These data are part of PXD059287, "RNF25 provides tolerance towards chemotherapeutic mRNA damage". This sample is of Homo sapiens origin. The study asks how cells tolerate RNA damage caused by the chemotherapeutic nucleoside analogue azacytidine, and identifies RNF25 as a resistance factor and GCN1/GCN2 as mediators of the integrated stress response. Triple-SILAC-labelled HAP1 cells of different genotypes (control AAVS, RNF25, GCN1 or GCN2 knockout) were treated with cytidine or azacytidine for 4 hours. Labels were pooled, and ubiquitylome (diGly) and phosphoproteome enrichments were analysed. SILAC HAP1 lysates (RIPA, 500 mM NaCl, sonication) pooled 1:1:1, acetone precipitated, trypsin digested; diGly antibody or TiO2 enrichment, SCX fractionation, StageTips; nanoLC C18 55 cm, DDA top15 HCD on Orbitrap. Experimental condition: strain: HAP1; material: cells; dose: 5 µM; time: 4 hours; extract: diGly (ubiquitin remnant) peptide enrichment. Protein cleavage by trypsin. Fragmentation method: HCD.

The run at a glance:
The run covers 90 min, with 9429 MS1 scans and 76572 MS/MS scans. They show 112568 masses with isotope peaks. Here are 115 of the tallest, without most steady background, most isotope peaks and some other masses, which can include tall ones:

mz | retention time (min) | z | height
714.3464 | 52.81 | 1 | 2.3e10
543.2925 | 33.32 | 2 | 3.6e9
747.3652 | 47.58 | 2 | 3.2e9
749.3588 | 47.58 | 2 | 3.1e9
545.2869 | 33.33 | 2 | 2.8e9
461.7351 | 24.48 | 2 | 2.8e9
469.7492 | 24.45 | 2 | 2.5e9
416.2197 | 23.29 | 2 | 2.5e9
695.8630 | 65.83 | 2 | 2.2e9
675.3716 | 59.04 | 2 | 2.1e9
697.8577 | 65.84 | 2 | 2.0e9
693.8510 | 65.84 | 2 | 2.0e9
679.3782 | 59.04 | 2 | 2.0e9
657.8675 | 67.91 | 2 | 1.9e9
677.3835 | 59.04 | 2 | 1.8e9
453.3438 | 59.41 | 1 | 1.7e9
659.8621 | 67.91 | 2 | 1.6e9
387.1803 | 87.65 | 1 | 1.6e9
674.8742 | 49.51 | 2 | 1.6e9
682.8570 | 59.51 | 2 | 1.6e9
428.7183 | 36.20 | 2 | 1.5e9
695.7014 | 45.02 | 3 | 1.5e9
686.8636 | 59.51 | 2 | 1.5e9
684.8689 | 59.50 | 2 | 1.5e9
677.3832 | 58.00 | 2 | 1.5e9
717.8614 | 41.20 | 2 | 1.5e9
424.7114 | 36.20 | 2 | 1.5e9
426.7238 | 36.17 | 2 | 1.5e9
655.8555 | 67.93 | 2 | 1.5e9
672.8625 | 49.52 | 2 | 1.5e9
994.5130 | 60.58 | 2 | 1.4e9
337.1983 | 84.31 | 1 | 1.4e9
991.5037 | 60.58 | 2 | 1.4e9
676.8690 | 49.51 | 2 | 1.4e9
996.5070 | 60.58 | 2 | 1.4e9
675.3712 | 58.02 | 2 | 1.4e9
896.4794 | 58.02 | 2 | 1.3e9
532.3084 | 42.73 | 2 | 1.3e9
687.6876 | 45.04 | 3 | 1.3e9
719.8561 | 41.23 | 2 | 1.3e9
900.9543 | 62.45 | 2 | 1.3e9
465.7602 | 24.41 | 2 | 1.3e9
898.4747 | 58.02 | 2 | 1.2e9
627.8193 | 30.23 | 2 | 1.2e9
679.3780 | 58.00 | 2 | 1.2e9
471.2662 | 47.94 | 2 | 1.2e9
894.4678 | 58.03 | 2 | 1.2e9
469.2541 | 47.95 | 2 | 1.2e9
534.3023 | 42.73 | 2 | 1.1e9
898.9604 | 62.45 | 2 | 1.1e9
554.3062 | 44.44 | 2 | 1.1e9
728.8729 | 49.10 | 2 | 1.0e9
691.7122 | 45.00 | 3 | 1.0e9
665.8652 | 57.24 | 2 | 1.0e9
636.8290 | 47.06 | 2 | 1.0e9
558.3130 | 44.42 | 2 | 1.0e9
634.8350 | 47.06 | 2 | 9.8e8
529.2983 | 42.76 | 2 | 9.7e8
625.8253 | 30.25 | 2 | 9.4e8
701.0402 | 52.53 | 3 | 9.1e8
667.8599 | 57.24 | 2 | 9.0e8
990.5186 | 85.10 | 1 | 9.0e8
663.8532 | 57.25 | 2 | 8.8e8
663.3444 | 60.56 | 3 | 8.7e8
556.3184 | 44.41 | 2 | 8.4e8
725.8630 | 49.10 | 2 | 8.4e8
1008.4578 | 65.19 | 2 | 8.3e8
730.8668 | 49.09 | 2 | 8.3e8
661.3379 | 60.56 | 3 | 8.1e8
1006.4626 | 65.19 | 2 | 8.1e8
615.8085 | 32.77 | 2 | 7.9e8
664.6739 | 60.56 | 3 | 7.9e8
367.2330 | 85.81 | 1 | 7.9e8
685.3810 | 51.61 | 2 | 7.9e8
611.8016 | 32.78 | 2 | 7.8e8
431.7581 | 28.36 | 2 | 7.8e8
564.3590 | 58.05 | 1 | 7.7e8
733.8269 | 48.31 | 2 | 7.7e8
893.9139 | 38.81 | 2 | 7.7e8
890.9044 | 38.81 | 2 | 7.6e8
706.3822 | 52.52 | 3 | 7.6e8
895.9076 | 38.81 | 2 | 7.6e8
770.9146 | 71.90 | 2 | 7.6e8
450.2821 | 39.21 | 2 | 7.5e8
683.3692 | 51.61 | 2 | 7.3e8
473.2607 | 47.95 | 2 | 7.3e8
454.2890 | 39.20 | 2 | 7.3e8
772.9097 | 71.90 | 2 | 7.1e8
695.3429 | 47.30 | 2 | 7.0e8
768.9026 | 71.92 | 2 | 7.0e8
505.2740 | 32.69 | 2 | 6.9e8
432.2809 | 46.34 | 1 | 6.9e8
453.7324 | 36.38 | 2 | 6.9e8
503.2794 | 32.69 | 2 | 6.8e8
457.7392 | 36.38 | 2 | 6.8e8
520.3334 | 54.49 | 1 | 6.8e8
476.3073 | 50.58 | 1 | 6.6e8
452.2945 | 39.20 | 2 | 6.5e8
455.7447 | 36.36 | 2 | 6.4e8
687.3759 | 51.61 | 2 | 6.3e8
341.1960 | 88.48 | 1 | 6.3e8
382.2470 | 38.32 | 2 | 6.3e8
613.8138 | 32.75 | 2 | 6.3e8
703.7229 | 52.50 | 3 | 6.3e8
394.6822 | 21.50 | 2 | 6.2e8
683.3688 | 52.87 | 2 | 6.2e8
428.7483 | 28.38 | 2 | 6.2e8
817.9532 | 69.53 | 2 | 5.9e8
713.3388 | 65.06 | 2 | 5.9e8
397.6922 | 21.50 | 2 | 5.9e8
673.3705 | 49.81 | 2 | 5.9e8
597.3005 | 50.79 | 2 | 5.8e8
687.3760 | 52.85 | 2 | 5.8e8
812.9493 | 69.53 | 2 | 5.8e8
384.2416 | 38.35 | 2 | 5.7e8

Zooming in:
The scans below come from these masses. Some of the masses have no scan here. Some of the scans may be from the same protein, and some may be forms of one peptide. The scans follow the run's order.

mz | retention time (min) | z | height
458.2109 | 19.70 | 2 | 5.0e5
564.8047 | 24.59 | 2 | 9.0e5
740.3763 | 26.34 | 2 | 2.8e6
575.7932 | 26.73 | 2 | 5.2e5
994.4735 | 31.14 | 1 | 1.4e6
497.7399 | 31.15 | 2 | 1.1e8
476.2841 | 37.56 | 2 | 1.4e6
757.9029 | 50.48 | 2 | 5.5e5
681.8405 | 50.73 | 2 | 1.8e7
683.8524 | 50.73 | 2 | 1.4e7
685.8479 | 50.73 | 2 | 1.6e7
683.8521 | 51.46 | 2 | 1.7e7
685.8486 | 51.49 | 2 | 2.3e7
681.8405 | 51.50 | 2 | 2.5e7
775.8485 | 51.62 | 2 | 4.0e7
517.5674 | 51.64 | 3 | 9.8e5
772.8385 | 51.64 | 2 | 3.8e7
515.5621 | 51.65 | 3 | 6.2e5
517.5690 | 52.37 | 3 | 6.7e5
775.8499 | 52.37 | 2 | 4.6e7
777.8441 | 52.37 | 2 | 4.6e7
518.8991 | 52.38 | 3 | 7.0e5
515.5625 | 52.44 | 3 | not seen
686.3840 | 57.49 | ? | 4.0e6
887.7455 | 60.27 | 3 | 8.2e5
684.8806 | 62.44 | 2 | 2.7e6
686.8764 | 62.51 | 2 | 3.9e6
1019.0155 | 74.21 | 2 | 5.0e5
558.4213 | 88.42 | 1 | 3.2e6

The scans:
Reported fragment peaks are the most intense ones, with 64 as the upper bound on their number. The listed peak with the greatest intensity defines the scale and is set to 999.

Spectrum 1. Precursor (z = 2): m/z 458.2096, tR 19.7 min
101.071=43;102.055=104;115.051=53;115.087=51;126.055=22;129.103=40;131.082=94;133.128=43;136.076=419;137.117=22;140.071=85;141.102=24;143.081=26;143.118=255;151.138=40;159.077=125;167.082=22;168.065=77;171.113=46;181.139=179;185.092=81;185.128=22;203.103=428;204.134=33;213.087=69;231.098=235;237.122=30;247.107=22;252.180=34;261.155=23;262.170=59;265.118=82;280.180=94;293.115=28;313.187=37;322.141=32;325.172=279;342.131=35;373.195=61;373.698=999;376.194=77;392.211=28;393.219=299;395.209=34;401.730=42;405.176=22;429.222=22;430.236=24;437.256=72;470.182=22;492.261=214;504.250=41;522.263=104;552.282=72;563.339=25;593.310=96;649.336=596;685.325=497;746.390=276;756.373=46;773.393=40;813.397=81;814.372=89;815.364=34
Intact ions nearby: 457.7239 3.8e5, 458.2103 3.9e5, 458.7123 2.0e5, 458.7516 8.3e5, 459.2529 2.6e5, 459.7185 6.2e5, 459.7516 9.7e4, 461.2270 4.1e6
Matched peaks: 181.139 [y1 +R[Label:13C(6)]], 393.219 [y3 +PD], 522.263 [y4 +E], 685.325 [y5 +Y], 814.372 [y6 +E], 231.098 [b2 +TE], 376.194 [y3-NH3], 504.250 [y4-H2O], 213.087 [b2-H2O], 203.103 [a2], 342.131 [EPD internal], 102.055 [E immonium], 136.076 [Y immonium]
Best match: TEYEPDR[Label:13C(6)] (99%)
Source protein: Neuronal vesicle trafficking-associated protein 1 (NSG1, P42857)

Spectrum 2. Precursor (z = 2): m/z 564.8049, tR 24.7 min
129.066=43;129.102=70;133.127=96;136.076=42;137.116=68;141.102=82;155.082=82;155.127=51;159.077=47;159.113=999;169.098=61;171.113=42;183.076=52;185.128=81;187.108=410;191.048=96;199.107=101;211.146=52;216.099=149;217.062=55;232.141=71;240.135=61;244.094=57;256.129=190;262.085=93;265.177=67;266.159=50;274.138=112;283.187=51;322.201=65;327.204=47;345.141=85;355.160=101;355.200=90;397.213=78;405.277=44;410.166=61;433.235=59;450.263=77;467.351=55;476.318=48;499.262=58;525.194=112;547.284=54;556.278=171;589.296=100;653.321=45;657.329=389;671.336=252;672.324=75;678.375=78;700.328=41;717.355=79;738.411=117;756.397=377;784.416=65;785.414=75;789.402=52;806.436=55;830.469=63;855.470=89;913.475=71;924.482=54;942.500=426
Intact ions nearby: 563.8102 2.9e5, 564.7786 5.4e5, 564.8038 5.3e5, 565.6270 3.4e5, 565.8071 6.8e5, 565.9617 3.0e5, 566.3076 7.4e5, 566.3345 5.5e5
Matched peaks: 155.127 [y1 +K[Label:13C(6)15N(2)]], 283.187 [y2 +Q], 499.262 [y4 +SE], 556.278 [y5 +G], 657.329 [y6 +T], 756.397 [y7 +V], 855.470 [y8 +V], 942.500 [y9 +S], 187.108 [b2 +SV], 274.138 [b3 +S], 137.116 [y1-H2O], 265.177 [y2-H2O], 266.159 [y2-NH3], 924.482 [y9-H2O], 169.098 [b2-H2O], 256.129 [b3-H2O], 355.200 [b4-H2O], 159.113 [a2], 159.077 [TG internal], 345.141 [SEQ internal]
Best match: SVSVVTGSEQK[Label:13C(6)15N(2)] (99%)
Source protein: Isoform 2 of Centrosomal protein of 131 kDa (CEP131, Q9UPN4-2) (or a close relative)

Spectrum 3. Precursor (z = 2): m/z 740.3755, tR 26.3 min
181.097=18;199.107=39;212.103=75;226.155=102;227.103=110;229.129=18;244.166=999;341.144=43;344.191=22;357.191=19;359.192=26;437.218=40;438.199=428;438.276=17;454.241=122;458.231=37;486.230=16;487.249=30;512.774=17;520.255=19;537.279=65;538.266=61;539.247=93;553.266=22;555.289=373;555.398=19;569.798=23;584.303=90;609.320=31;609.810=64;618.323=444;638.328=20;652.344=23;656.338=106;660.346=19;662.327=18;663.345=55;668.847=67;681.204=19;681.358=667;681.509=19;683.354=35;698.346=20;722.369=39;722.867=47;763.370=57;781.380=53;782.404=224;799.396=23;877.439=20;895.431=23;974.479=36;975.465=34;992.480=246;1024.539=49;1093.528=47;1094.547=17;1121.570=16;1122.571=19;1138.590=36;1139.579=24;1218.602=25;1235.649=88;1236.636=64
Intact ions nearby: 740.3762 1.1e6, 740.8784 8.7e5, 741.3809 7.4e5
Matched peaks: 244.166 [y2 +PK], 359.192 [y3 +D], 487.249 [y5 +GA], 584.303 [y6 +P], 681.358 [y7 +P], 782.404 [y8 +T], 1024.539 [y9 +K[GG]], 512.774 [y9++], 1138.590 [y10 +N], 569.798 [y10++], 1235.649 [y11 +P], 618.323 [y11++], 668.847 [y12++ +T], 698.346 [b5], 799.396 [b6 +T], 1121.570 [b10], 226.155 [y2-H2O], 663.345 [y7-H2O], 1218.602 [y11-NH3], 609.320 [y11-H2O++], 609.810 [y11-NH3++], 227.103 [b2-H2O], 438.199 [b4-H2O], 781.380 [b6-H2O], 181.097 [TP-H2O internal], 199.107 [TP internal], 212.103 [PN internal], 341.144 [PGAD internal], 344.191 [K[GG]T internal], 357.191 [NK[GG] internal], 454.241 [PNK[GG] internal], 555.289 [TPNK[GG] internal], 652.344 [PNK[GG]TP internal], 1122.571 [b10 13C]
Best match: [Acetyl]-TTPNK[GG]TPPGADPK (99%)
Source protein: Anaphase-promoting complex subunit 10 (ANAPC10, Q9UM13)

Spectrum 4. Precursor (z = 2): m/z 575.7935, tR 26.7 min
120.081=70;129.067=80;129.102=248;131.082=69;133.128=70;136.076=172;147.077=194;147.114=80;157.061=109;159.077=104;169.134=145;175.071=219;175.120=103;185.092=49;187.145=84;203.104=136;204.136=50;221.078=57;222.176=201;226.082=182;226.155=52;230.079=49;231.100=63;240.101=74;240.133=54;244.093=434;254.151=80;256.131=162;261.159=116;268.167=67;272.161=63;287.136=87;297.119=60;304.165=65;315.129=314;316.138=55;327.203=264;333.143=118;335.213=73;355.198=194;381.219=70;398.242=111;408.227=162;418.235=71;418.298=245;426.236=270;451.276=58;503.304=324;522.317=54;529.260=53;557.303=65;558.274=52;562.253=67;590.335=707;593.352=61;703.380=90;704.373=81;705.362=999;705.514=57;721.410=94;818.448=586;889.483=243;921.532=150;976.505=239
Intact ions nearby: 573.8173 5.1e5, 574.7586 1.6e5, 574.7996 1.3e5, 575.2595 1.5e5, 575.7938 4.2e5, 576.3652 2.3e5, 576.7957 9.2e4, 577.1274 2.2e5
Matched peaks: 335.213 [y3 +GPR[Label:13C(6)]], 503.304 [y5 +PA], 590.335 [y6 +S], 705.362 [y7 +D], 818.448 [y8 +L], 889.483 [y9 +A], 175.071 [b2 +SS], 333.143 [b4 +SA], 157.061 [b2-H2O], 244.093 [b3-H2O], 315.129 [b4-H2O], 147.077 [a2], 129.067 [AG internal], 131.082 [SA-CO internal], 159.077 [SA internal], 185.092 [SP internal], 254.151 [SAL-H2O internal], 256.131 [SPA internal], 272.161 [SAL internal]
Best match: SSSALDSPAGPR[Label:13C(6)] (99%)
Source protein: Isoform 2 of Centrosomal protein of 131 kDa (CEP131, Q9UPN4-2) (or a close relative)

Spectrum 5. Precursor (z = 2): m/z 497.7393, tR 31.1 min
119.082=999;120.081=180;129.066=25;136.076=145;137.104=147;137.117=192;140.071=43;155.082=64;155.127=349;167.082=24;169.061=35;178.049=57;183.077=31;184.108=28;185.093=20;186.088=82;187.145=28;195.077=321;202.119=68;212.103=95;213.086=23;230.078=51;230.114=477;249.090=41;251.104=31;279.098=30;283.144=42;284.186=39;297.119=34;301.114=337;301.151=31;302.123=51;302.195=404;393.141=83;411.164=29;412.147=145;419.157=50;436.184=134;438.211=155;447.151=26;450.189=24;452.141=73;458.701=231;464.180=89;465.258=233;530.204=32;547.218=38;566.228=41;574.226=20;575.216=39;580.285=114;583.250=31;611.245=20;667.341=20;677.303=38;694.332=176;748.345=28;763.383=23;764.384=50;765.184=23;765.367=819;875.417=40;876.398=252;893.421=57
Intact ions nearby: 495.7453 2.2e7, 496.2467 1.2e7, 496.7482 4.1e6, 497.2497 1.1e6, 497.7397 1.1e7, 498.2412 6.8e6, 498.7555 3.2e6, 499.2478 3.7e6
Matched peaks: 155.127 [y1 +K[Label:13C(6)15N(2)]], 302.195 [y2 +F], 465.258 [y3 +Y], 580.285 [y4 +D], 694.332 [y5 +N], 765.367 [y6 +A], 893.421 [y7 +Q], 230.114 [b2 +TQ], 301.151 [b3 +A], 137.117 [y1-H2O], 284.186 [y2-H2O], 677.303 [y5-NH3], 748.345 [y6-NH3], 875.417 [y7-H2O], 876.398 [y7-NH3], 438.211 [y7-H2O++], 212.103 [b2-H2O], 213.086 [b2-NH3], 202.119 [a2], 186.088 [AN internal], 230.078 [ND internal], 251.104 [DY-CO internal], 279.098 [DY internal], 301.114 [AND internal], 393.141 [NDY internal], 464.180 [ANDY internal], 120.081 [F immonium], 136.076 [Y immonium]
Best match: TQANDYFK[Label:13C(6)15N(2)] (99%)
Source protein: Serine/threonine-protein phosphatase 5 (PPP5C, P53041)

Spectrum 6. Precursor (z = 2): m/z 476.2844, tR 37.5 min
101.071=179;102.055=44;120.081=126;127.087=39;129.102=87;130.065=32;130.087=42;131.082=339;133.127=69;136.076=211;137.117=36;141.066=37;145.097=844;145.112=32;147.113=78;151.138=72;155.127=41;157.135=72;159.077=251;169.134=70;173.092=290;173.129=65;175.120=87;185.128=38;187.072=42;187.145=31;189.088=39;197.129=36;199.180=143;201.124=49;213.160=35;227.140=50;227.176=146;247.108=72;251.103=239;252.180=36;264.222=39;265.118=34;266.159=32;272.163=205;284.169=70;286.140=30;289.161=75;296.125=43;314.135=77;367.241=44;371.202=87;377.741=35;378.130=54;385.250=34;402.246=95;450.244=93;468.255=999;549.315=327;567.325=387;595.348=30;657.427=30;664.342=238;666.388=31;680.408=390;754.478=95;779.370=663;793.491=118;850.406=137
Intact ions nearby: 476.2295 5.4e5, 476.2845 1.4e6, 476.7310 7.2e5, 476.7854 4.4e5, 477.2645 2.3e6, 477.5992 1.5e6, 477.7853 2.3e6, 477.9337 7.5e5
Matched peaks: 155.127 [y1 +K[Label:13C(6)15N(2)]], 284.169 [y2 +E], 371.202 [y3 +S], 468.255 [y4 +P], 567.325 [y5 +V], 680.408 [y6 +L], 793.491 [y7 +I], 159.077 [b2 +SA], 272.163 [b3 +I], 385.250 [b4 +L], 137.117 [y1-H2O], 266.159 [y2-H2O], 450.244 [y4-H2O], 549.315 [y5-H2O], 141.066 [b2-H2O], 131.082 [a2], 157.135 [AI-CO internal], 169.134 [VP-CO internal], 185.128 [AI internal], 197.129 [VP internal], 199.180 [IL-CO internal], 213.160 [LV internal], 227.176 [IL internal], 296.125 [PSE-H2O internal], 314.135 [PSE internal], 102.055 [E immonium]
Best match: SAILVPSEK[Label:13C(6)15N(2)] (99%)
Source protein: Microtubule-associated protein 2 (MAP2, P11137)

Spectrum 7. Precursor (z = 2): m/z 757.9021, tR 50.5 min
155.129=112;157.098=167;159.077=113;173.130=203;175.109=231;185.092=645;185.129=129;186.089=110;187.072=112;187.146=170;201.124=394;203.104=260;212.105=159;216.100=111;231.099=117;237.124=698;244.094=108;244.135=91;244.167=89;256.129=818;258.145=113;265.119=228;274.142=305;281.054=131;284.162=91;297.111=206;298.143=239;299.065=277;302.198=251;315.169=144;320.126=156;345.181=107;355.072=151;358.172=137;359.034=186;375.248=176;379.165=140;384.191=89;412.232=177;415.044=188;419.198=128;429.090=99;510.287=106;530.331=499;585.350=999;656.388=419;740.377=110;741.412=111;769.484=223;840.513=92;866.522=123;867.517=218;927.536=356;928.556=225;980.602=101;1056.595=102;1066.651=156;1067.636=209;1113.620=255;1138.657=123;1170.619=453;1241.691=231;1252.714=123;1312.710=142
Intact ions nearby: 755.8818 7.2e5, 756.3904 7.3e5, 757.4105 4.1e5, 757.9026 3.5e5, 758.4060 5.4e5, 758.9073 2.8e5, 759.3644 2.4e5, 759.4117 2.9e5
Matched peaks: 155.129 [y1 +K[Label:13C(6)15N(2)]], 302.198 [y2 +F], 585.350 [y5 +PSV], 656.388 [y6 +A], 769.484 [y7 +L], 840.513 [y8 +A], 927.536 [y9 +S], 1056.595 [y10 +E], 1113.620 [y11 +G], 1170.619 [y12 +G], 1241.691 [y13 +A], 1312.710 [y14 +A], 203.104 [b2 +TT], 274.142 [b3 +A], 345.181 [b4 +A], 185.092 [b2-H2O], 256.129 [b3-H2O], 384.191 [b5-H2O], 175.109 [a2], 159.077 [SA internal], 185.129 [AL internal], 186.089 [AGG internal], 187.072 [GE internal], 244.094 [GGE internal], 284.162 [PSV internal]
Best match: TTAAGGESALAPSVFK[Label:13C(6)15N(2)] (99%)
Source protein: Microtubule-associated protein 2 (MAP2, P11137)

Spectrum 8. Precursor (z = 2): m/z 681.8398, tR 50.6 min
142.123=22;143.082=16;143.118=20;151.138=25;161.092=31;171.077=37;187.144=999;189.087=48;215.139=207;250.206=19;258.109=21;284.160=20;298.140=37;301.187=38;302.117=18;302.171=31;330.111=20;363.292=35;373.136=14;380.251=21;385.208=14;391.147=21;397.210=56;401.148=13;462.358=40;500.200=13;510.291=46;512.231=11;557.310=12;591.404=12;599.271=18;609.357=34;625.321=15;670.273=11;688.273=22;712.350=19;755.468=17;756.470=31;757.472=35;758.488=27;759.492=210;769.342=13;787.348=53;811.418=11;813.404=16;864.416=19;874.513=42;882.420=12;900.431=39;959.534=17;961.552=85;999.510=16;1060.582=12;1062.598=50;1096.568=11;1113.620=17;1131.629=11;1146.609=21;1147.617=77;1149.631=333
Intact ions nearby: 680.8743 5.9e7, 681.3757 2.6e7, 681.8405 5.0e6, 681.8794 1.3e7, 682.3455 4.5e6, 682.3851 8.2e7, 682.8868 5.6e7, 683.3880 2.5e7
Matched peaks: 301.187 [y3 +PGK], 330.111 [b2 +TC[+125.0477]], 401.148 [b3 +A], 284.160 [y3-NH3], 882.420 [b8-NH3], 302.117 [a2]
Best match: TC[+125.0477]AAQLVSYPGK (90%)
Source protein: Nuclear cap-binding protein subunit 1 (NCBP1, Q09161)

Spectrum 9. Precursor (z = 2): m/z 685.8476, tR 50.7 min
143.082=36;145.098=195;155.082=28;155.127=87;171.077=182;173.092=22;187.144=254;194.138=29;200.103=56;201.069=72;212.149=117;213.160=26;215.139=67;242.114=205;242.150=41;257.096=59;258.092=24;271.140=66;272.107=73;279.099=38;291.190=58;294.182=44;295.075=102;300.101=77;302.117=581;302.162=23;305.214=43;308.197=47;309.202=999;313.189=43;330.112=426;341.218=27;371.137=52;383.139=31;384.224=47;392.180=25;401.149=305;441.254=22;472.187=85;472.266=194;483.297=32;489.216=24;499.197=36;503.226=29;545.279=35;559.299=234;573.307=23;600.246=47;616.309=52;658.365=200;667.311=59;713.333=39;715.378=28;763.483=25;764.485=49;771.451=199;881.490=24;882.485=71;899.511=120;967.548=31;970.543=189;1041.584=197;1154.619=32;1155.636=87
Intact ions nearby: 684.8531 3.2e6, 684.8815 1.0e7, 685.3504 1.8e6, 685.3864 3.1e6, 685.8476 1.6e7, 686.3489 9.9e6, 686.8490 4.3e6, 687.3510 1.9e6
Against scan 8, this peptide measures about 8.02 Da heavier. The peaks in common include that scan's b2 and b3. Shifted by that mass: scan 8's y3 to 309.202.
Matched peaks: 155.127 [y1 +K[+8.0142]], 212.149 [y2 +G], 309.202 [y3 +P], 472.266 [y4 +Y], 559.299 [y5 +S], 658.365 [y6 +V], 771.451 [y7 +L], 899.511 [y8 +Q], 970.543 [y9 +A], 1041.584 [y10 +A], 330.112 [b2 +TC[+125.0477]], 401.149 [b3 +A], 472.187 [b4 +A], 600.246 [b5 +Q], 713.333 [b6 +L], 194.138 [y2-H2O], 291.190 [y3-H2O], 881.490 [y8-H2O], 882.485 [y8-NH3], 441.254 [y8-H2O++], 383.139 [b3-H2O], 302.117 [a2], 143.082 [AA internal], 155.082 [PG internal], 200.103 [AQ internal], 213.160 [LV internal], 242.150 [QL internal], 271.140 [AAQ internal], 272.107 [C[+125.0477]A-CO internal], 300.101 [C[+125.0477]A internal], 313.189 [AQL internal], 341.218 [QLV internal], 371.137 [C[+125.0477]AA internal], 384.224 [AAQL internal], 499.197 [C[+125.0477]AAQ internal]
Best match: TC[+125.0477]AAQLVSYPGK[+8.0142] (90%)
Source protein: Nuclear cap-binding protein subunit 1 (NCBP1, Q09161)

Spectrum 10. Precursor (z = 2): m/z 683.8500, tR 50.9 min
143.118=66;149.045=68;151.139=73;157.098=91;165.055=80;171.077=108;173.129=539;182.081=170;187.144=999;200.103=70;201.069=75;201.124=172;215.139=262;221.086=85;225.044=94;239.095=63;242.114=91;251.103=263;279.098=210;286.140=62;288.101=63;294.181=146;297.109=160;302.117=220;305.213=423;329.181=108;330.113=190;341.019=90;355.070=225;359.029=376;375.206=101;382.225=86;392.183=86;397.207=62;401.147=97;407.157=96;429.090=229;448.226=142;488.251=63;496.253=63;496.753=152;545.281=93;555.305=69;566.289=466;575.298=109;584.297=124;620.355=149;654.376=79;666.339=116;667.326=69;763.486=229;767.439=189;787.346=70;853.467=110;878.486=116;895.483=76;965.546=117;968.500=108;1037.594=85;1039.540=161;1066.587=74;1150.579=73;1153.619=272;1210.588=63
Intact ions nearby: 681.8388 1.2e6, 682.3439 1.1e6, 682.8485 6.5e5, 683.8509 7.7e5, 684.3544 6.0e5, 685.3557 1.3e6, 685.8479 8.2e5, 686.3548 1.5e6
Relative to scan 8, this peptide measures about 4.02 Da heavier. Recurring here: that scan's b2 and b3. Shifted by that mass: that scan's y3 to 305.213.
Matched peaks: 151.139 [y1 +K[+4.0251]], 305.213 [y3 +PG], 555.305 [y5 +SY], 654.376 [y6 +V], 1037.594 [y10], 330.113 [b2 +TC[+125.0477]], 401.147 [b3 +A], 878.486 [y8-NH3], 302.117 [a2]
Best match: TC[+125.0477]AAQLVSYPGK[+4.0251] (55%)
Source protein: Nuclear cap-binding protein subunit 1 (NCBP1, Q09161), if the peptide is right

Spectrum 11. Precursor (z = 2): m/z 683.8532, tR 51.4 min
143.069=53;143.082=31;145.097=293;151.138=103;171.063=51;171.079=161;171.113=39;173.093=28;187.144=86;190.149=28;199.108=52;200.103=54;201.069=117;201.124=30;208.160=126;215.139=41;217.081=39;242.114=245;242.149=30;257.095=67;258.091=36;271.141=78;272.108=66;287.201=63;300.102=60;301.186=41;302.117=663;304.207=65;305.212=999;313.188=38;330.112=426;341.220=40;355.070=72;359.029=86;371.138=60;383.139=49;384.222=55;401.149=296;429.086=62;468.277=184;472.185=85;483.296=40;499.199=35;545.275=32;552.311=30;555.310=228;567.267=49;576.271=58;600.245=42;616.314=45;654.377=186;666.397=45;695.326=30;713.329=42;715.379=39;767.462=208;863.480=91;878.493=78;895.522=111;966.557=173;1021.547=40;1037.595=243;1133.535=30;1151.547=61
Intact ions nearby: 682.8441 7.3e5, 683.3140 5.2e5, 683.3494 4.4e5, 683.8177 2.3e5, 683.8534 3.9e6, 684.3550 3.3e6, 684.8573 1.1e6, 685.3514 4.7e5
Against scan 8, this peptide measures about 4.03 Da heavier. Shared peaks include that scan's b2 and b3. Moved by the same mass: scan 8's y3 to 305.212.
Matched peaks: 151.138 [y1 +K[+4.0251]], 208.160 [y2 +G], 305.212 [y3 +P], 468.277 [y4 +Y], 555.310 [y5 +S], 654.377 [y6 +V], 767.462 [y7 +L], 895.522 [y8 +Q], 966.557 [y9 +A], 1037.595 [y10 +A], 330.112 [b2 +TC[+125.0477]], 401.149 [b3 +A], 472.185 [b4 +A], 600.245 [b5 +Q], 713.329 [b6 +L], 190.149 [y2-H2O], 287.201 [y3-H2O], 878.493 [y8-NH3], 383.139 [b3-H2O], 695.326 [b6-H2O], 302.117 [a2], 143.082 [AA internal], 200.103 [AQ internal], 242.149 [QL internal], 271.141 [AAQ internal], 272.108 [C[+125.0477]A-CO internal], 300.102 [C[+125.0477]A internal], 313.188 [AQL internal], 341.220 [QLV internal], 371.138 [C[+125.0477]AA internal], 384.222 [AAQL internal], 499.199 [C[+125.0477]AAQ internal]
Best match: TC[+125.0477]AAQLVSYPGK[+4.0251] (90%)
Source protein: Nuclear cap-binding protein subunit 1 (NCBP1, Q09161)

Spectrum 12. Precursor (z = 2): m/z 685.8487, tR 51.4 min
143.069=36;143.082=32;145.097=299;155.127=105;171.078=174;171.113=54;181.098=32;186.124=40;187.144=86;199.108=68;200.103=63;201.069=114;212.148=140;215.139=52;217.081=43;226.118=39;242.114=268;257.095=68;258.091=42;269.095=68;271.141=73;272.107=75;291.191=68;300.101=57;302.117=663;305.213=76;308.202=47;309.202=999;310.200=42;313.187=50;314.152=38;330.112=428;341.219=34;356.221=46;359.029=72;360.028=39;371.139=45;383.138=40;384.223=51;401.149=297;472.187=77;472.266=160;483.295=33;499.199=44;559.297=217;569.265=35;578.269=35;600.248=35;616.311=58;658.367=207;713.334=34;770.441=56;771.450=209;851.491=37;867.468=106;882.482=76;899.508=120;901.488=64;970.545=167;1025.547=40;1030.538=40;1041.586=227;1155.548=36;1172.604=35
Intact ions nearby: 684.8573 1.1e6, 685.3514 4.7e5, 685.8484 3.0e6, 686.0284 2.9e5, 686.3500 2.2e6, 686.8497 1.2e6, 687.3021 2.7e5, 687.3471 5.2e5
The same precursor as scan 9. Shared peaks include scan 9's y3, y4, y5, y6, y7, y8, y9 and y10.
Matched peaks: 155.127 [y1 +K[+8.0142]], 212.148 [y2 +G], 309.202 [y3 +P], 472.266 [y4 +Y], 559.297 [y5 +S], 658.367 [y6 +V], 771.450 [y7 +L], 899.508 [y8 +Q], 970.545 [y9 +A], 1041.586 [y10 +A], 330.112 [b2 +TC[+125.0477]], 401.149 [b3 +A], 472.187 [b4 +A], 600.248 [b5 +Q], 713.334 [b6 +L], 291.191 [y3-H2O], 882.482 [y8-NH3], 383.138 [b3-H2O], 302.117 [a2], 143.082 [AA internal], 200.103 [AQ internal], 271.141 [AAQ internal], 272.107 [C[+125.0477]A-CO internal], 300.101 [C[+125.0477]A internal], 313.187 [AQL internal], 341.219 [QLV internal], 371.139 [C[+125.0477]AA internal], 384.223 [AAQL internal], 499.199 [C[+125.0477]AAQ internal]
Best match: TC[+125.0477]AAQLVSYPGK[+8.0142] (90%)
Source protein: Nuclear cap-binding protein subunit 1 (NCBP1, Q09161)

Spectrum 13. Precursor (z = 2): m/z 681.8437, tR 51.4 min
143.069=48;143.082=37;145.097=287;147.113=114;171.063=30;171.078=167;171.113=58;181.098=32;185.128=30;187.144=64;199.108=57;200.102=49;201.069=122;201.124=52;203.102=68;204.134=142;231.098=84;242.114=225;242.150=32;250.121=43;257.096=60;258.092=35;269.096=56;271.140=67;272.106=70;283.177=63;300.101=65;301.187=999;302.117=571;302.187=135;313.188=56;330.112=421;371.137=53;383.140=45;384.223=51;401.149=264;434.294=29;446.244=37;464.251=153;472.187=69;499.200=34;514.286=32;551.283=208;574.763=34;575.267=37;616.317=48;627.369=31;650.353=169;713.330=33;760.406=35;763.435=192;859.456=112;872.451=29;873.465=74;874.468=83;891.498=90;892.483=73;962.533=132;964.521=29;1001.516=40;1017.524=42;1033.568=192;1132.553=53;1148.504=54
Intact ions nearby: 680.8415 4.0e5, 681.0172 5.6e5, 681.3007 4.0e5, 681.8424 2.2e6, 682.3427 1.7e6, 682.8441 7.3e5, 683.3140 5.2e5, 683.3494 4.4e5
The same precursor as scan 8. Shared peaks include scan 8's b2, b3 and y3.
Matched peaks: 147.113 [y1 +K], 204.134 [y2 +G], 301.187 [y3 +P], 464.251 [y4 +Y], 551.283 [y5 +S], 650.353 [y6 +V], 763.435 [y7 +L], 891.498 [y8 +Q], 962.533 [y9 +A], 1033.568 [y10 +A], 330.112 [b2 +TC[+125.0477]], 401.149 [b3 +A], 472.187 [b4 +A], 713.330 [b6 +QL], 283.177 [y3-H2O], 446.244 [y4-H2O], 874.468 [y8-NH3], 383.140 [b3-H2O], 302.117 [a2], 143.082 [AA internal], 200.102 [AQ internal], 242.150 [QL internal], 271.140 [AAQ internal], 272.106 [C[+125.0477]A-CO internal], 300.101 [C[+125.0477]A internal], 313.188 [AQL internal], 371.137 [C[+125.0477]AA internal], 384.223 [AAQL internal], 499.200 [C[+125.0477]AAQ internal]
Best match: TC[+125.0477]AAQLVSYPGK (90%)
Source protein: Nuclear cap-binding protein subunit 1 (NCBP1, Q09161)

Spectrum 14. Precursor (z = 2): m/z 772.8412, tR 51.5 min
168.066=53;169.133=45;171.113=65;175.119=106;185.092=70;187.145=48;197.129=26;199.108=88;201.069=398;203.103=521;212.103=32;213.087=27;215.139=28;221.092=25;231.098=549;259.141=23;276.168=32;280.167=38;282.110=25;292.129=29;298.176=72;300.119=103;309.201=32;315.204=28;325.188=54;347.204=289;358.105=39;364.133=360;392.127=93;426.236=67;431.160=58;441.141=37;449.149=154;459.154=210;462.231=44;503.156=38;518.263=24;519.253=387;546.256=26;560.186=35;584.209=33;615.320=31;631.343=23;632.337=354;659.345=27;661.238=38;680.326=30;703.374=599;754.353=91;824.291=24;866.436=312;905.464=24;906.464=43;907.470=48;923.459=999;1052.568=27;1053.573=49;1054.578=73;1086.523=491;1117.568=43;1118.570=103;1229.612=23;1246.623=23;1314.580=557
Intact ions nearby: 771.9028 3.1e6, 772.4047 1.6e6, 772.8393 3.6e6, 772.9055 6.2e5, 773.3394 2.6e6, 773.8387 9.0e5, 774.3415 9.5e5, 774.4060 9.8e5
Matched peaks: 175.119 [y1 +R], 276.168 [y2 +T], 347.204 [y3 +A], 462.231 [y4 +D], 519.253 [y5 +G], 632.337 [y6 +L], 703.374 [y7 +A], 866.436 [y8 +Y], 923.459 [y9 +G], 1086.523 [y10 +Y], 1314.580 [y11 +C[+125.0477]], 231.098 [b2 +TE], 459.154 [b3 +C[+125.0477]], 259.141 [y2-NH3], 213.087 [b2-H2O], 441.141 [b3-H2O], 824.291 [b6-H2O], 203.103 [a2], 431.160 [a3], 171.113 [LG internal], 221.092 [YG internal], 292.129 [GYA internal], 358.105 [EC[+125.0477] internal], 364.133 [C[+125.0477]Y-CO internal], 392.127 [C[+125.0477]Y internal], 449.149 [C[+125.0477]YG internal]
Best match: TEC[+125.0477]YGYALGDATR (90%)
Source protein: Serine/threonine-protein phosphatase 5 (PPP5C, P53041)

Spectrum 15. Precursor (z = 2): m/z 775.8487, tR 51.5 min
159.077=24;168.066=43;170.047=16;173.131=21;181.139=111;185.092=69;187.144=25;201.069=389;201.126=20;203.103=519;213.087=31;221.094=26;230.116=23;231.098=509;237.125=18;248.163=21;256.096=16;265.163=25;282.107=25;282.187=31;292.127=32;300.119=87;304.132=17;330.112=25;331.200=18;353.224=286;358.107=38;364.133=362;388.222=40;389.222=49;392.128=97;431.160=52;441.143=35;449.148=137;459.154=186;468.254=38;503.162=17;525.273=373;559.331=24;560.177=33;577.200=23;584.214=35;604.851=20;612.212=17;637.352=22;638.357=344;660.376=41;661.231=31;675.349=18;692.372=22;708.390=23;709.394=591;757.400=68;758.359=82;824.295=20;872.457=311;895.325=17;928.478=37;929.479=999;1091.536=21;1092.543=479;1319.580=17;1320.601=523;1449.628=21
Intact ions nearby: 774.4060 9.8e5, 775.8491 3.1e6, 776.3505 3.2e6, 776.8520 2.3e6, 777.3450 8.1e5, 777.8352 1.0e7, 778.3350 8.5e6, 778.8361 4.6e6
Relative to scan 14, the neutral mass is about 6.02 Da heavier. The peaks in common include that scan's b2 and b3. Shifted by that mass: scan 14's y1 to 181.139, y2 to 282.187, y3 to 353.224, y4 to 468.254, y5 to 525.273.
Matched peaks: 181.139 [y1 +R[+6.0201]], 282.187 [y2 +T], 353.224 [y3 +A], 468.254 [y4 +D], 525.273 [y5 +G], 638.357 [y6 +L], 709.394 [y7 +A], 872.457 [y8 +Y], 929.479 [y9 +G], 1092.543 [y10 +Y], 1320.601 [y11 +C[+125.0477]], 231.098 [b2 +TE], 459.154 [b3 +C[+125.0477]], 265.163 [y2-NH3], 692.372 [y7-NH3], 213.087 [b2-H2O], 441.143 [b3-H2O], 661.231 [b5-H2O], 824.295 [b6-H2O], 895.325 [b7-H2O], 203.103 [a2], 431.160 [a3], 221.094 [YG internal], 292.127 [GYA internal], 330.112 [EC[+125.0477]-CO internal], 358.107 [EC[+125.0477] internal], 364.133 [C[+125.0477]Y-CO internal], 392.128 [C[+125.0477]Y internal], 449.148 [C[+125.0477]YG internal], 612.212 [C[+125.0477]YGY internal]
Best match: TEC[+125.0477]YGYALGDATR[+6.0201] (90%)
Source protein: Serine/threonine-protein phosphatase 5 (PPP5C, P53041)

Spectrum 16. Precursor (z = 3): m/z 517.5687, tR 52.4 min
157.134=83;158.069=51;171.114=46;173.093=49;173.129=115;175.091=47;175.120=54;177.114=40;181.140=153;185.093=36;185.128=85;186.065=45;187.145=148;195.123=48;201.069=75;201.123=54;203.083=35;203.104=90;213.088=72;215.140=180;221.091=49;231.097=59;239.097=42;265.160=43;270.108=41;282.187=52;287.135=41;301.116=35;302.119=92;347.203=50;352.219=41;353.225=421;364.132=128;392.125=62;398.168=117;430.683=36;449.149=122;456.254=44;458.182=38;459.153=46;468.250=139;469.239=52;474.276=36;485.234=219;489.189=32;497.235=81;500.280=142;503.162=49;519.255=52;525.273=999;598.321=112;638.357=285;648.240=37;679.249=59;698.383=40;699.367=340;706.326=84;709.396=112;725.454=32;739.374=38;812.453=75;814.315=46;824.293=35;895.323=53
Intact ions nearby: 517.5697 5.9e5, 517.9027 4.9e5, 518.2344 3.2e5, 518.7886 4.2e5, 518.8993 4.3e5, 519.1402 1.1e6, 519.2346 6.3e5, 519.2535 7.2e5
The same neutral mass as scan 15, at another charge. Recurring here: that scan's b3, y1, y2, y3, y4, y5, y6 and y7.
Matched peaks: 181.140 [y1 +R[+6.0201]], 282.187 [y2 +T], 353.225 [y3 +A], 177.114 [y3++], 468.250 [y4 +D], 525.273 [y5 +G], 638.357 [y6 +L], 709.396 [y7 +A], 231.097 [b2 +TE], 459.153 [b3 +C[+125.0477]], 679.249 [b5 +YG], 265.160 [y2-NH3], 213.088 [b2-H2O], 824.293 [b6-H2O], 895.323 [b7-H2O], 203.104 [a2], 157.134 [AL-CO internal], 171.114 [LG internal], 173.093 [AT internal], 185.128 [AL internal], 221.091 [YG internal], 364.132 [C[+125.0477]Y-CO internal], 392.125 [C[+125.0477]Y internal], 449.149 [C[+125.0477]YG internal]
Best match: TEC[+125.0477]YGYALGDATR[+6.0201] (90%)
Source protein: Serine/threonine-protein phosphatase 5 (PPP5C, P53041)

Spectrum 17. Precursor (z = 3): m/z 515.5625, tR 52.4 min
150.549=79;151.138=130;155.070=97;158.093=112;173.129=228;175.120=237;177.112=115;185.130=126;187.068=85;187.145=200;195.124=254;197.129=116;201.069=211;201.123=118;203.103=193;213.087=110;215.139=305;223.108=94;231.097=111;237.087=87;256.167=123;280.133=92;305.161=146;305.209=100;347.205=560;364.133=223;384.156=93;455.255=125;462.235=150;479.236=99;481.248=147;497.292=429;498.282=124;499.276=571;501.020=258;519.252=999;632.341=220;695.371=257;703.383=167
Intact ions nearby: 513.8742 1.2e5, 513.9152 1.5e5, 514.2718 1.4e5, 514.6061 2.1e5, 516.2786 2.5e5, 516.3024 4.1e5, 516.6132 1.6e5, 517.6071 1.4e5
The same neutral mass as scan 14, in a different charge state. Recurring here: scan 14's b2, y1, y3, y4, y5, y6 and y7.
Matched peaks: 175.120 [y1 +R], 347.205 [y3 +AT], 462.235 [y4 +D], 519.252 [y5 +G], 632.341 [y6 +L], 703.383 [y7 +A], 231.097 [b2 +TE], 158.093 [y1-NH3], 223.108 [y4-NH3++], 213.087 [b2-H2O], 203.103 [a2], 384.156 [YGY internal]
Best match: TEC[+125.0477]YGYALGDATR (90%)
Source protein: Serine/threonine-protein phosphatase 5 (PPP5C, P53041)

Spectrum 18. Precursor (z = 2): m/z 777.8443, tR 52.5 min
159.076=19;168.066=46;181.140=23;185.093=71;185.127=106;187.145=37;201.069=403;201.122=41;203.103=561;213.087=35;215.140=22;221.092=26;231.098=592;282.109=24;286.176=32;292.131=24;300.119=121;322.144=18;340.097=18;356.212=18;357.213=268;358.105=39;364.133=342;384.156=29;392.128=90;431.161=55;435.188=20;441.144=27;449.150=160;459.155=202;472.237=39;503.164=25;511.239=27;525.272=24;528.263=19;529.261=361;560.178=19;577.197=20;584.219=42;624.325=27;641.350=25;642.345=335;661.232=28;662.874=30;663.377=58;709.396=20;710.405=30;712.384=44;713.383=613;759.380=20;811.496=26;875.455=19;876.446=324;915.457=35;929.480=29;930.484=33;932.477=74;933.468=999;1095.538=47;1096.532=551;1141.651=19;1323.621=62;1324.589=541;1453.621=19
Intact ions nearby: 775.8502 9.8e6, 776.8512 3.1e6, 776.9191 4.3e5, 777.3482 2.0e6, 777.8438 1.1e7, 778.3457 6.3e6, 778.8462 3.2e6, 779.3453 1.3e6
Compared with scan 14, this peptide measures about 10.01 Da heavier. Shared peaks include scan 14's b2 and b3. Shifted by that mass: scan 14's y1 to 185.127, y2 to 286.176, y3 to 357.213, y4 to 472.237, y5 to 529.261.
Matched peaks: 185.127 [y1 +R[+10.0083]], 286.176 [y2 +T], 357.213 [y3 +A], 472.237 [y4 +D], 529.261 [y5 +G], 642.345 [y6 +L], 713.383 [y7 +A], 876.446 [y8 +Y], 933.468 [y9 +G], 1096.532 [y10 +Y], 1324.589 [y11 +C[+125.0477]], 1453.621 [y12 +E], 231.098 [b2 +TE], 459.155 [b3 +C[+125.0477]], 915.457 [y9-H2O], 213.087 [b2-H2O], 441.144 [b3-H2O], 661.232 [b5-H2O], 203.103 [a2], 431.161 [a3], 221.092 [YG internal], 292.131 [GYA internal], 340.097 [EC[+125.0477]-H2O internal], 358.105 [EC[+125.0477] internal], 364.133 [C[+125.0477]Y-CO internal], 384.156 [YGY internal], 392.128 [C[+125.0477]Y internal], 449.150 [C[+125.0477]YG internal]
Best match: TEC[+125.0477]YGYALGDATR[+10.0083] (90%)
Source protein: Serine/threonine-protein phosphatase 5 (PPP5C, P53041)

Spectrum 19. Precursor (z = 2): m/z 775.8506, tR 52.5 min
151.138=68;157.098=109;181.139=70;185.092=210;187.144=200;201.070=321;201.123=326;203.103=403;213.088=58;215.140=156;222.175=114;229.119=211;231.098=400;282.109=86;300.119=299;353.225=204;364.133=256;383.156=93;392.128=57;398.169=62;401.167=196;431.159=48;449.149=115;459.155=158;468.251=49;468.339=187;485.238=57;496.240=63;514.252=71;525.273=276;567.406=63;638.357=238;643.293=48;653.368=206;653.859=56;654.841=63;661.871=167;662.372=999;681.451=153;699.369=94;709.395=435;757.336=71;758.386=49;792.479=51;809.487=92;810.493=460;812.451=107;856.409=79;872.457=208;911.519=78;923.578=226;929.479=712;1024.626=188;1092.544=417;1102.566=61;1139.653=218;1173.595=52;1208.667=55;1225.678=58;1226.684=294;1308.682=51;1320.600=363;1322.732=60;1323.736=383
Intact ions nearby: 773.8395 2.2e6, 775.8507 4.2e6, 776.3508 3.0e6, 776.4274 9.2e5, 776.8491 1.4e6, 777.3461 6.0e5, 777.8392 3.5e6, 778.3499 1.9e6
The same neutral mass as scan 16, in a different charge state and at about the same time. Shared peaks include scan 16's b2, b3, y1, y3, y4, y5, y6 and y7.
Matched peaks: 181.139 [y1 +R[+6.0201]], 353.225 [y3 +AT], 468.251 [y4 +D], 525.273 [y5 +G], 638.357 [y6 +L], 709.395 [y7 +A], 872.457 [y8 +Y], 929.479 [y9 +G], 1092.544 [y10 +Y], 1320.600 [y11 +C[+125.0477]], 231.098 [b2 +TE], 459.155 [b3 +C[+125.0477]], 213.088 [b2-H2O], 203.103 [a2], 431.159 [a3], 449.149 [C[+125.0477]YG internal]
Best match: TEC[+125.0477]YGYALGDATR[+6.0201] (90%)
Source protein: Serine/threonine-protein phosphatase 5 (PPP5C, P53041)

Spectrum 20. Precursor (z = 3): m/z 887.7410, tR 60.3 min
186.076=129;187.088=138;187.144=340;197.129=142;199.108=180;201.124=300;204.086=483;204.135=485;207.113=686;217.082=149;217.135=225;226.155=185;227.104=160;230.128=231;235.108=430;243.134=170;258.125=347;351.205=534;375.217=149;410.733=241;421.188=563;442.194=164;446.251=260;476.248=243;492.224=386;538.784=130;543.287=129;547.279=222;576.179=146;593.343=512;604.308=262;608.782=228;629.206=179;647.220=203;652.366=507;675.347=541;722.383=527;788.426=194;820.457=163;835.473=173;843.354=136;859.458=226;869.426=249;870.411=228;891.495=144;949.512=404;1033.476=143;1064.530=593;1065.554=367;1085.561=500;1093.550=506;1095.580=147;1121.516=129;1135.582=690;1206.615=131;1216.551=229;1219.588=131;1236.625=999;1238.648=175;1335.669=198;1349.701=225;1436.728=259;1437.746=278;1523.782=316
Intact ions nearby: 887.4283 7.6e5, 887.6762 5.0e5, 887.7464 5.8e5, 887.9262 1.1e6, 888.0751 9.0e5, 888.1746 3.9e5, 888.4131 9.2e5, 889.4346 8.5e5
Matched peaks: 204.135 [y2 +GK], 351.205 [y3 +F], 593.343 [y4 +K[GG]], 722.383 [y5 +E], 835.473 [y6 +L], 949.512 [y7 +N], 1064.530 [y8 +D], 1135.582 [y9 +A], 1236.625 [y10 +T], 1349.701 [y11 +L], 675.347 [y11++], 1436.728 [y12 +S], 1523.782 [y13 +S], 235.108 [b2 +YA], 421.188 [b3 +W], 492.224 [b4 +A], 1219.588 [y10-NH3], 1033.476 [y18-NH3++], 207.113 [a2], 201.124 [SL internal], 217.082 [SE internal], 230.128 [AW-CO internal], 243.134 [LE internal], 258.125 [AW internal]
Best match: YAWASEEDDASSLTADNLEK[GG]FGK (99%)
Source protein: Isoform 2 of Centrosomal protein of 131 kDa (CEP131, Q9UPN4-2)

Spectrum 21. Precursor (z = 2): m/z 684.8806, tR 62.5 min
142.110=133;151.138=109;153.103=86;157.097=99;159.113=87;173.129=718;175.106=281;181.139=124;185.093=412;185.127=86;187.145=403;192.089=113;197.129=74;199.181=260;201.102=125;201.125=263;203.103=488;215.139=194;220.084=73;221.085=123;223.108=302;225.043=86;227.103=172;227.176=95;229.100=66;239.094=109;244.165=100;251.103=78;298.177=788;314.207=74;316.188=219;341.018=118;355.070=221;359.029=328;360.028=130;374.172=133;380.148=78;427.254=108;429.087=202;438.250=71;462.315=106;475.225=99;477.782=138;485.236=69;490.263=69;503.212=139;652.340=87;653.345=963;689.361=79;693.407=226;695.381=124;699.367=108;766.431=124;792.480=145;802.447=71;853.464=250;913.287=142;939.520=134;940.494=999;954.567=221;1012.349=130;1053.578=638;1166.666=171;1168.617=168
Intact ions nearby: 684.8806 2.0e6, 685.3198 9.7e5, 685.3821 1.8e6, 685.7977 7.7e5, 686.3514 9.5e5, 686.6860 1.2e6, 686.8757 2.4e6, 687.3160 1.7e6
Matched peaks: 151.138 [y1 +K[Label:2H(4)]], 427.254 [y3 +FE], 653.345 [y5 +PE], 766.431 [y6 +L], 853.464 [y7 +S], 940.494 [y8 +S], 1053.578 [y9 +I], 1166.666 [y10 +I], 203.103 [b2 +TT], 316.188 [b3 +I], 185.093 [b2-H2O], 298.177 [b3-H2O], 175.106 [a2], 173.129 [IS-CO internal], 187.145 [TI-CO internal], 197.129 [TI-H2O internal], 199.181 [II-CO internal], 201.125 [IS internal], 215.139 [TI internal], 227.103 [PE internal], 227.176 [II internal], 314.207 [IIS internal], 374.172 [PEF internal], 503.212 [PEFE internal]
Best match: TTIISSLPEFEK[Label:2H(4)] (99%)
Source protein: Transmembrane protein 131 (TMEM131, Q92545)

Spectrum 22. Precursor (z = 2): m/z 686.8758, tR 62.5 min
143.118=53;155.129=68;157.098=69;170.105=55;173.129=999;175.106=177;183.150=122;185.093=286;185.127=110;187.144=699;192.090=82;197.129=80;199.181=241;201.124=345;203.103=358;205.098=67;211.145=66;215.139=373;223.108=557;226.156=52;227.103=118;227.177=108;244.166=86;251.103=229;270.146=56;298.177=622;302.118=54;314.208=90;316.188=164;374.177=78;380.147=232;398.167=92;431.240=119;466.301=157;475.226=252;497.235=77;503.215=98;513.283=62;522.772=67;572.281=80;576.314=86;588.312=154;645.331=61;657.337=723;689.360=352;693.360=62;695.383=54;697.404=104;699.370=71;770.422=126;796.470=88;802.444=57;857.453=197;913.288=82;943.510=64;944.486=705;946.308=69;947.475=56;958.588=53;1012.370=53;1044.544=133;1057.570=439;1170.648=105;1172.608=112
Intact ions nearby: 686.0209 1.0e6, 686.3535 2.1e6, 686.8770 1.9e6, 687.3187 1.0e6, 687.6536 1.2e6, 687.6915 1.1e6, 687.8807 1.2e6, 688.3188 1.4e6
Compared with scan 21, the neutral mass is about 3.99 Da heavier. Recurring here: that scan's b2 and b3. Moved by the same mass: that scan's y1 to 155.129, y3 to 431.240, y5 to 657.337, y6 to 770.422, y7 to 857.453.
Matched peaks: 155.129 [y1 +K[Label:13C(6)15N(2)]], 431.240 [y3 +FE], 657.337 [y5 +PE], 770.422 [y6 +L], 857.453 [y7 +S], 944.486 [y8 +S], 1057.570 [y9 +I], 1170.648 [y10 +I], 203.103 [b2 +TT], 316.188 [b3 +I], 185.093 [b2-H2O], 298.177 [b3-H2O], 175.106 [a2], 314.208 [IIS internal], 503.215 [PEFE internal]
Best match: TTIISSLPEFEK[Label:13C(6)15N(2)] (99%)
Source protein: Transmembrane protein 131 (TMEM131, Q92545)

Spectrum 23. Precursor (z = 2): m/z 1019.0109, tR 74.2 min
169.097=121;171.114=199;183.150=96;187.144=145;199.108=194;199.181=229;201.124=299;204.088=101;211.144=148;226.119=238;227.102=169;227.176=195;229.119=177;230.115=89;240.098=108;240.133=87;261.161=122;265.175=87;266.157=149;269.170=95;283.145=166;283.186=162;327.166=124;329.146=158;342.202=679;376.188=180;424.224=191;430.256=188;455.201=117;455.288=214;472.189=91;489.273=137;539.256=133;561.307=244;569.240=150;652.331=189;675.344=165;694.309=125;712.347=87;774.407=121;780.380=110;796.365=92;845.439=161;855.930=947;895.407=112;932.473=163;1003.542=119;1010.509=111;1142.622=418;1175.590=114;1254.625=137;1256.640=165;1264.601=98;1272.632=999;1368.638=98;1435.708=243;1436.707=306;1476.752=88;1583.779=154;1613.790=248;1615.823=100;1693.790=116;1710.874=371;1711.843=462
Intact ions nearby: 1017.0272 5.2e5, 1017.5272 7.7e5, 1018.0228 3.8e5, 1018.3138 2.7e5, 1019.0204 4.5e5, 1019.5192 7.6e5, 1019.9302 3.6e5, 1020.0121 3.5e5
Matched peaks: 283.186 [y2 +QK[Label:13C(6)15N(2)]], 430.256 [y3 +F], 675.344 [y5 +NM], 774.407 [y6 +V], 845.439 [y7 +A], 932.473 [y8 +S], 1142.622 [y10 +PL], 1256.640 [y11 +N], 1613.790 [y14 +PEM], 1710.874 [y15 +P], 855.930 [y15++], 199.108 [b2 +TP], 327.166 [b3 +Q], 424.224 [b4 +P], 895.407 [b8], 265.175 [y2-H2O], 266.157 [y2-NH3], 1693.790 [y15-NH3], 171.114 [a2], 1010.509 [parent-NH3++], 472.189 [PEMN internal], 569.240 [PPEMN internal]
Best match: TPQPPEMNPLSAVNMFQK[Label:13C(6)15N(2)] (99%)
Source protein: GAS2-like protein 3 (GAS2L3, Q86XJ1)

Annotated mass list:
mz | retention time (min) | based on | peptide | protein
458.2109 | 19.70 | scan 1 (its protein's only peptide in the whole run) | TEYEPDR[Label:13C(6)] | NSG1 (rests on one peptide)
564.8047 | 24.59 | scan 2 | SVSVVTGSEQK[Label:13C(6)15N(2)] | CEP131 (or a close relative)
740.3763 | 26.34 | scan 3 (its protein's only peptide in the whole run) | [Acetyl]-TTPNK[GG]TPPGADPK | ANAPC10 (rests on one peptide)
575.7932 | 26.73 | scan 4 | SSSALDSPAGPR[Label:13C(6)] | CEP131 (or a close relative)
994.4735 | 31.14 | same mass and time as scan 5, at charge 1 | TQANDYFK[Label:13C(6)15N(2)] | PPP5C
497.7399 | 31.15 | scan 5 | TQANDYFK[Label:13C(6)15N(2)] | PPP5C
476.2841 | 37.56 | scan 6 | SAILVPSEK[Label:13C(6)15N(2)] | MAP2
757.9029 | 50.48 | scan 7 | TTAAGGESALAPSVFK[Label:13C(6)15N(2)] | MAP2
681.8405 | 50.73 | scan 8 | TC[+125.0477]AAQLVSYPGK | NCBP1
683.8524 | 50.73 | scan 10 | TC[+125.0477]AAQLVSYPGK[+4.0251] (uncertain) | NCBP1, if the peptide is right
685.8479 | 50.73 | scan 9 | TC[+125.0477]AAQLVSYPGK[+8.0142] | NCBP1
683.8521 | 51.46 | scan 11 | TC[+125.0477]AAQLVSYPGK[+4.0251] | NCBP1
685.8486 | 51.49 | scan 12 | TC[+125.0477]AAQLVSYPGK[+8.0142] | NCBP1
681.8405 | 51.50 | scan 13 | TC[+125.0477]AAQLVSYPGK | NCBP1
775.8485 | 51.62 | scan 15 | TEC[+125.0477]YGYALGDATR[+6.0201] | PPP5C
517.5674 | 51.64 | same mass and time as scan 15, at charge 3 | TEC[+125.0477]YGYALGDATR[+6.0201] | PPP5C
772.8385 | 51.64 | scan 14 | TEC[+125.0477]YGYALGDATR | PPP5C
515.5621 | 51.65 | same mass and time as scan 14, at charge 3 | TEC[+125.0477]YGYALGDATR | PPP5C
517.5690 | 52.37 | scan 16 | TEC[+125.0477]YGYALGDATR[+6.0201] | PPP5C
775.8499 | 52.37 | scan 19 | TEC[+125.0477]YGYALGDATR[+6.0201] | PPP5C
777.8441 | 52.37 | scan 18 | TEC[+125.0477]YGYALGDATR[+10.0083] | PPP5C
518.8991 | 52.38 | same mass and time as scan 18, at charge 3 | TEC[+125.0477]YGYALGDATR[+10.0083] | PPP5C
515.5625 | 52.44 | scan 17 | TEC[+125.0477]YGYALGDATR | PPP5C
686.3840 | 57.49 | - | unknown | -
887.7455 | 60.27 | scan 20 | YAWASEEDDASSLTADNLEK[GG]FGK | CEP131
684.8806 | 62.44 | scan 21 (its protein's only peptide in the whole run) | TTIISSLPEFEK[Label:2H(4)] | TMEM131 (rests on one peptide)
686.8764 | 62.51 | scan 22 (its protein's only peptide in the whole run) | TTIISSLPEFEK[Label:13C(6)15N(2)] | TMEM131 (rests on one peptide)
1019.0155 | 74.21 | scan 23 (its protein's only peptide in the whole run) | TPQPPEMNPLSAVNMFQK[Label:13C(6)15N(2)] | GAS2L3 (rests on one peptide)
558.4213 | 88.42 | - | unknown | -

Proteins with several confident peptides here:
- Scans 2, 4 and 20: 3 peptides of Isoform 2 of Centrosomal protein of 131 kDa (CEP131, Q9UPN4-2). These scans cover residues 45-55, 144-155 and 485-507 of its 1080 residues. 2 of the peptides could also come from a close relative.
- Scans 5, 14, 15, 16, 17, 18 and 19: 2 peptides of Serine/threonine-protein phosphatase 5 (PPP5C, P53041). These scans cover residues 33-40 and 75-87 of its 499 residues.
- Scans 6 and 7: 2 peptides of Microtubule-associated protein 2 (MAP2, P11137). These scans cover residues 1506-1521 and 1634-1642 of its 1827 residues.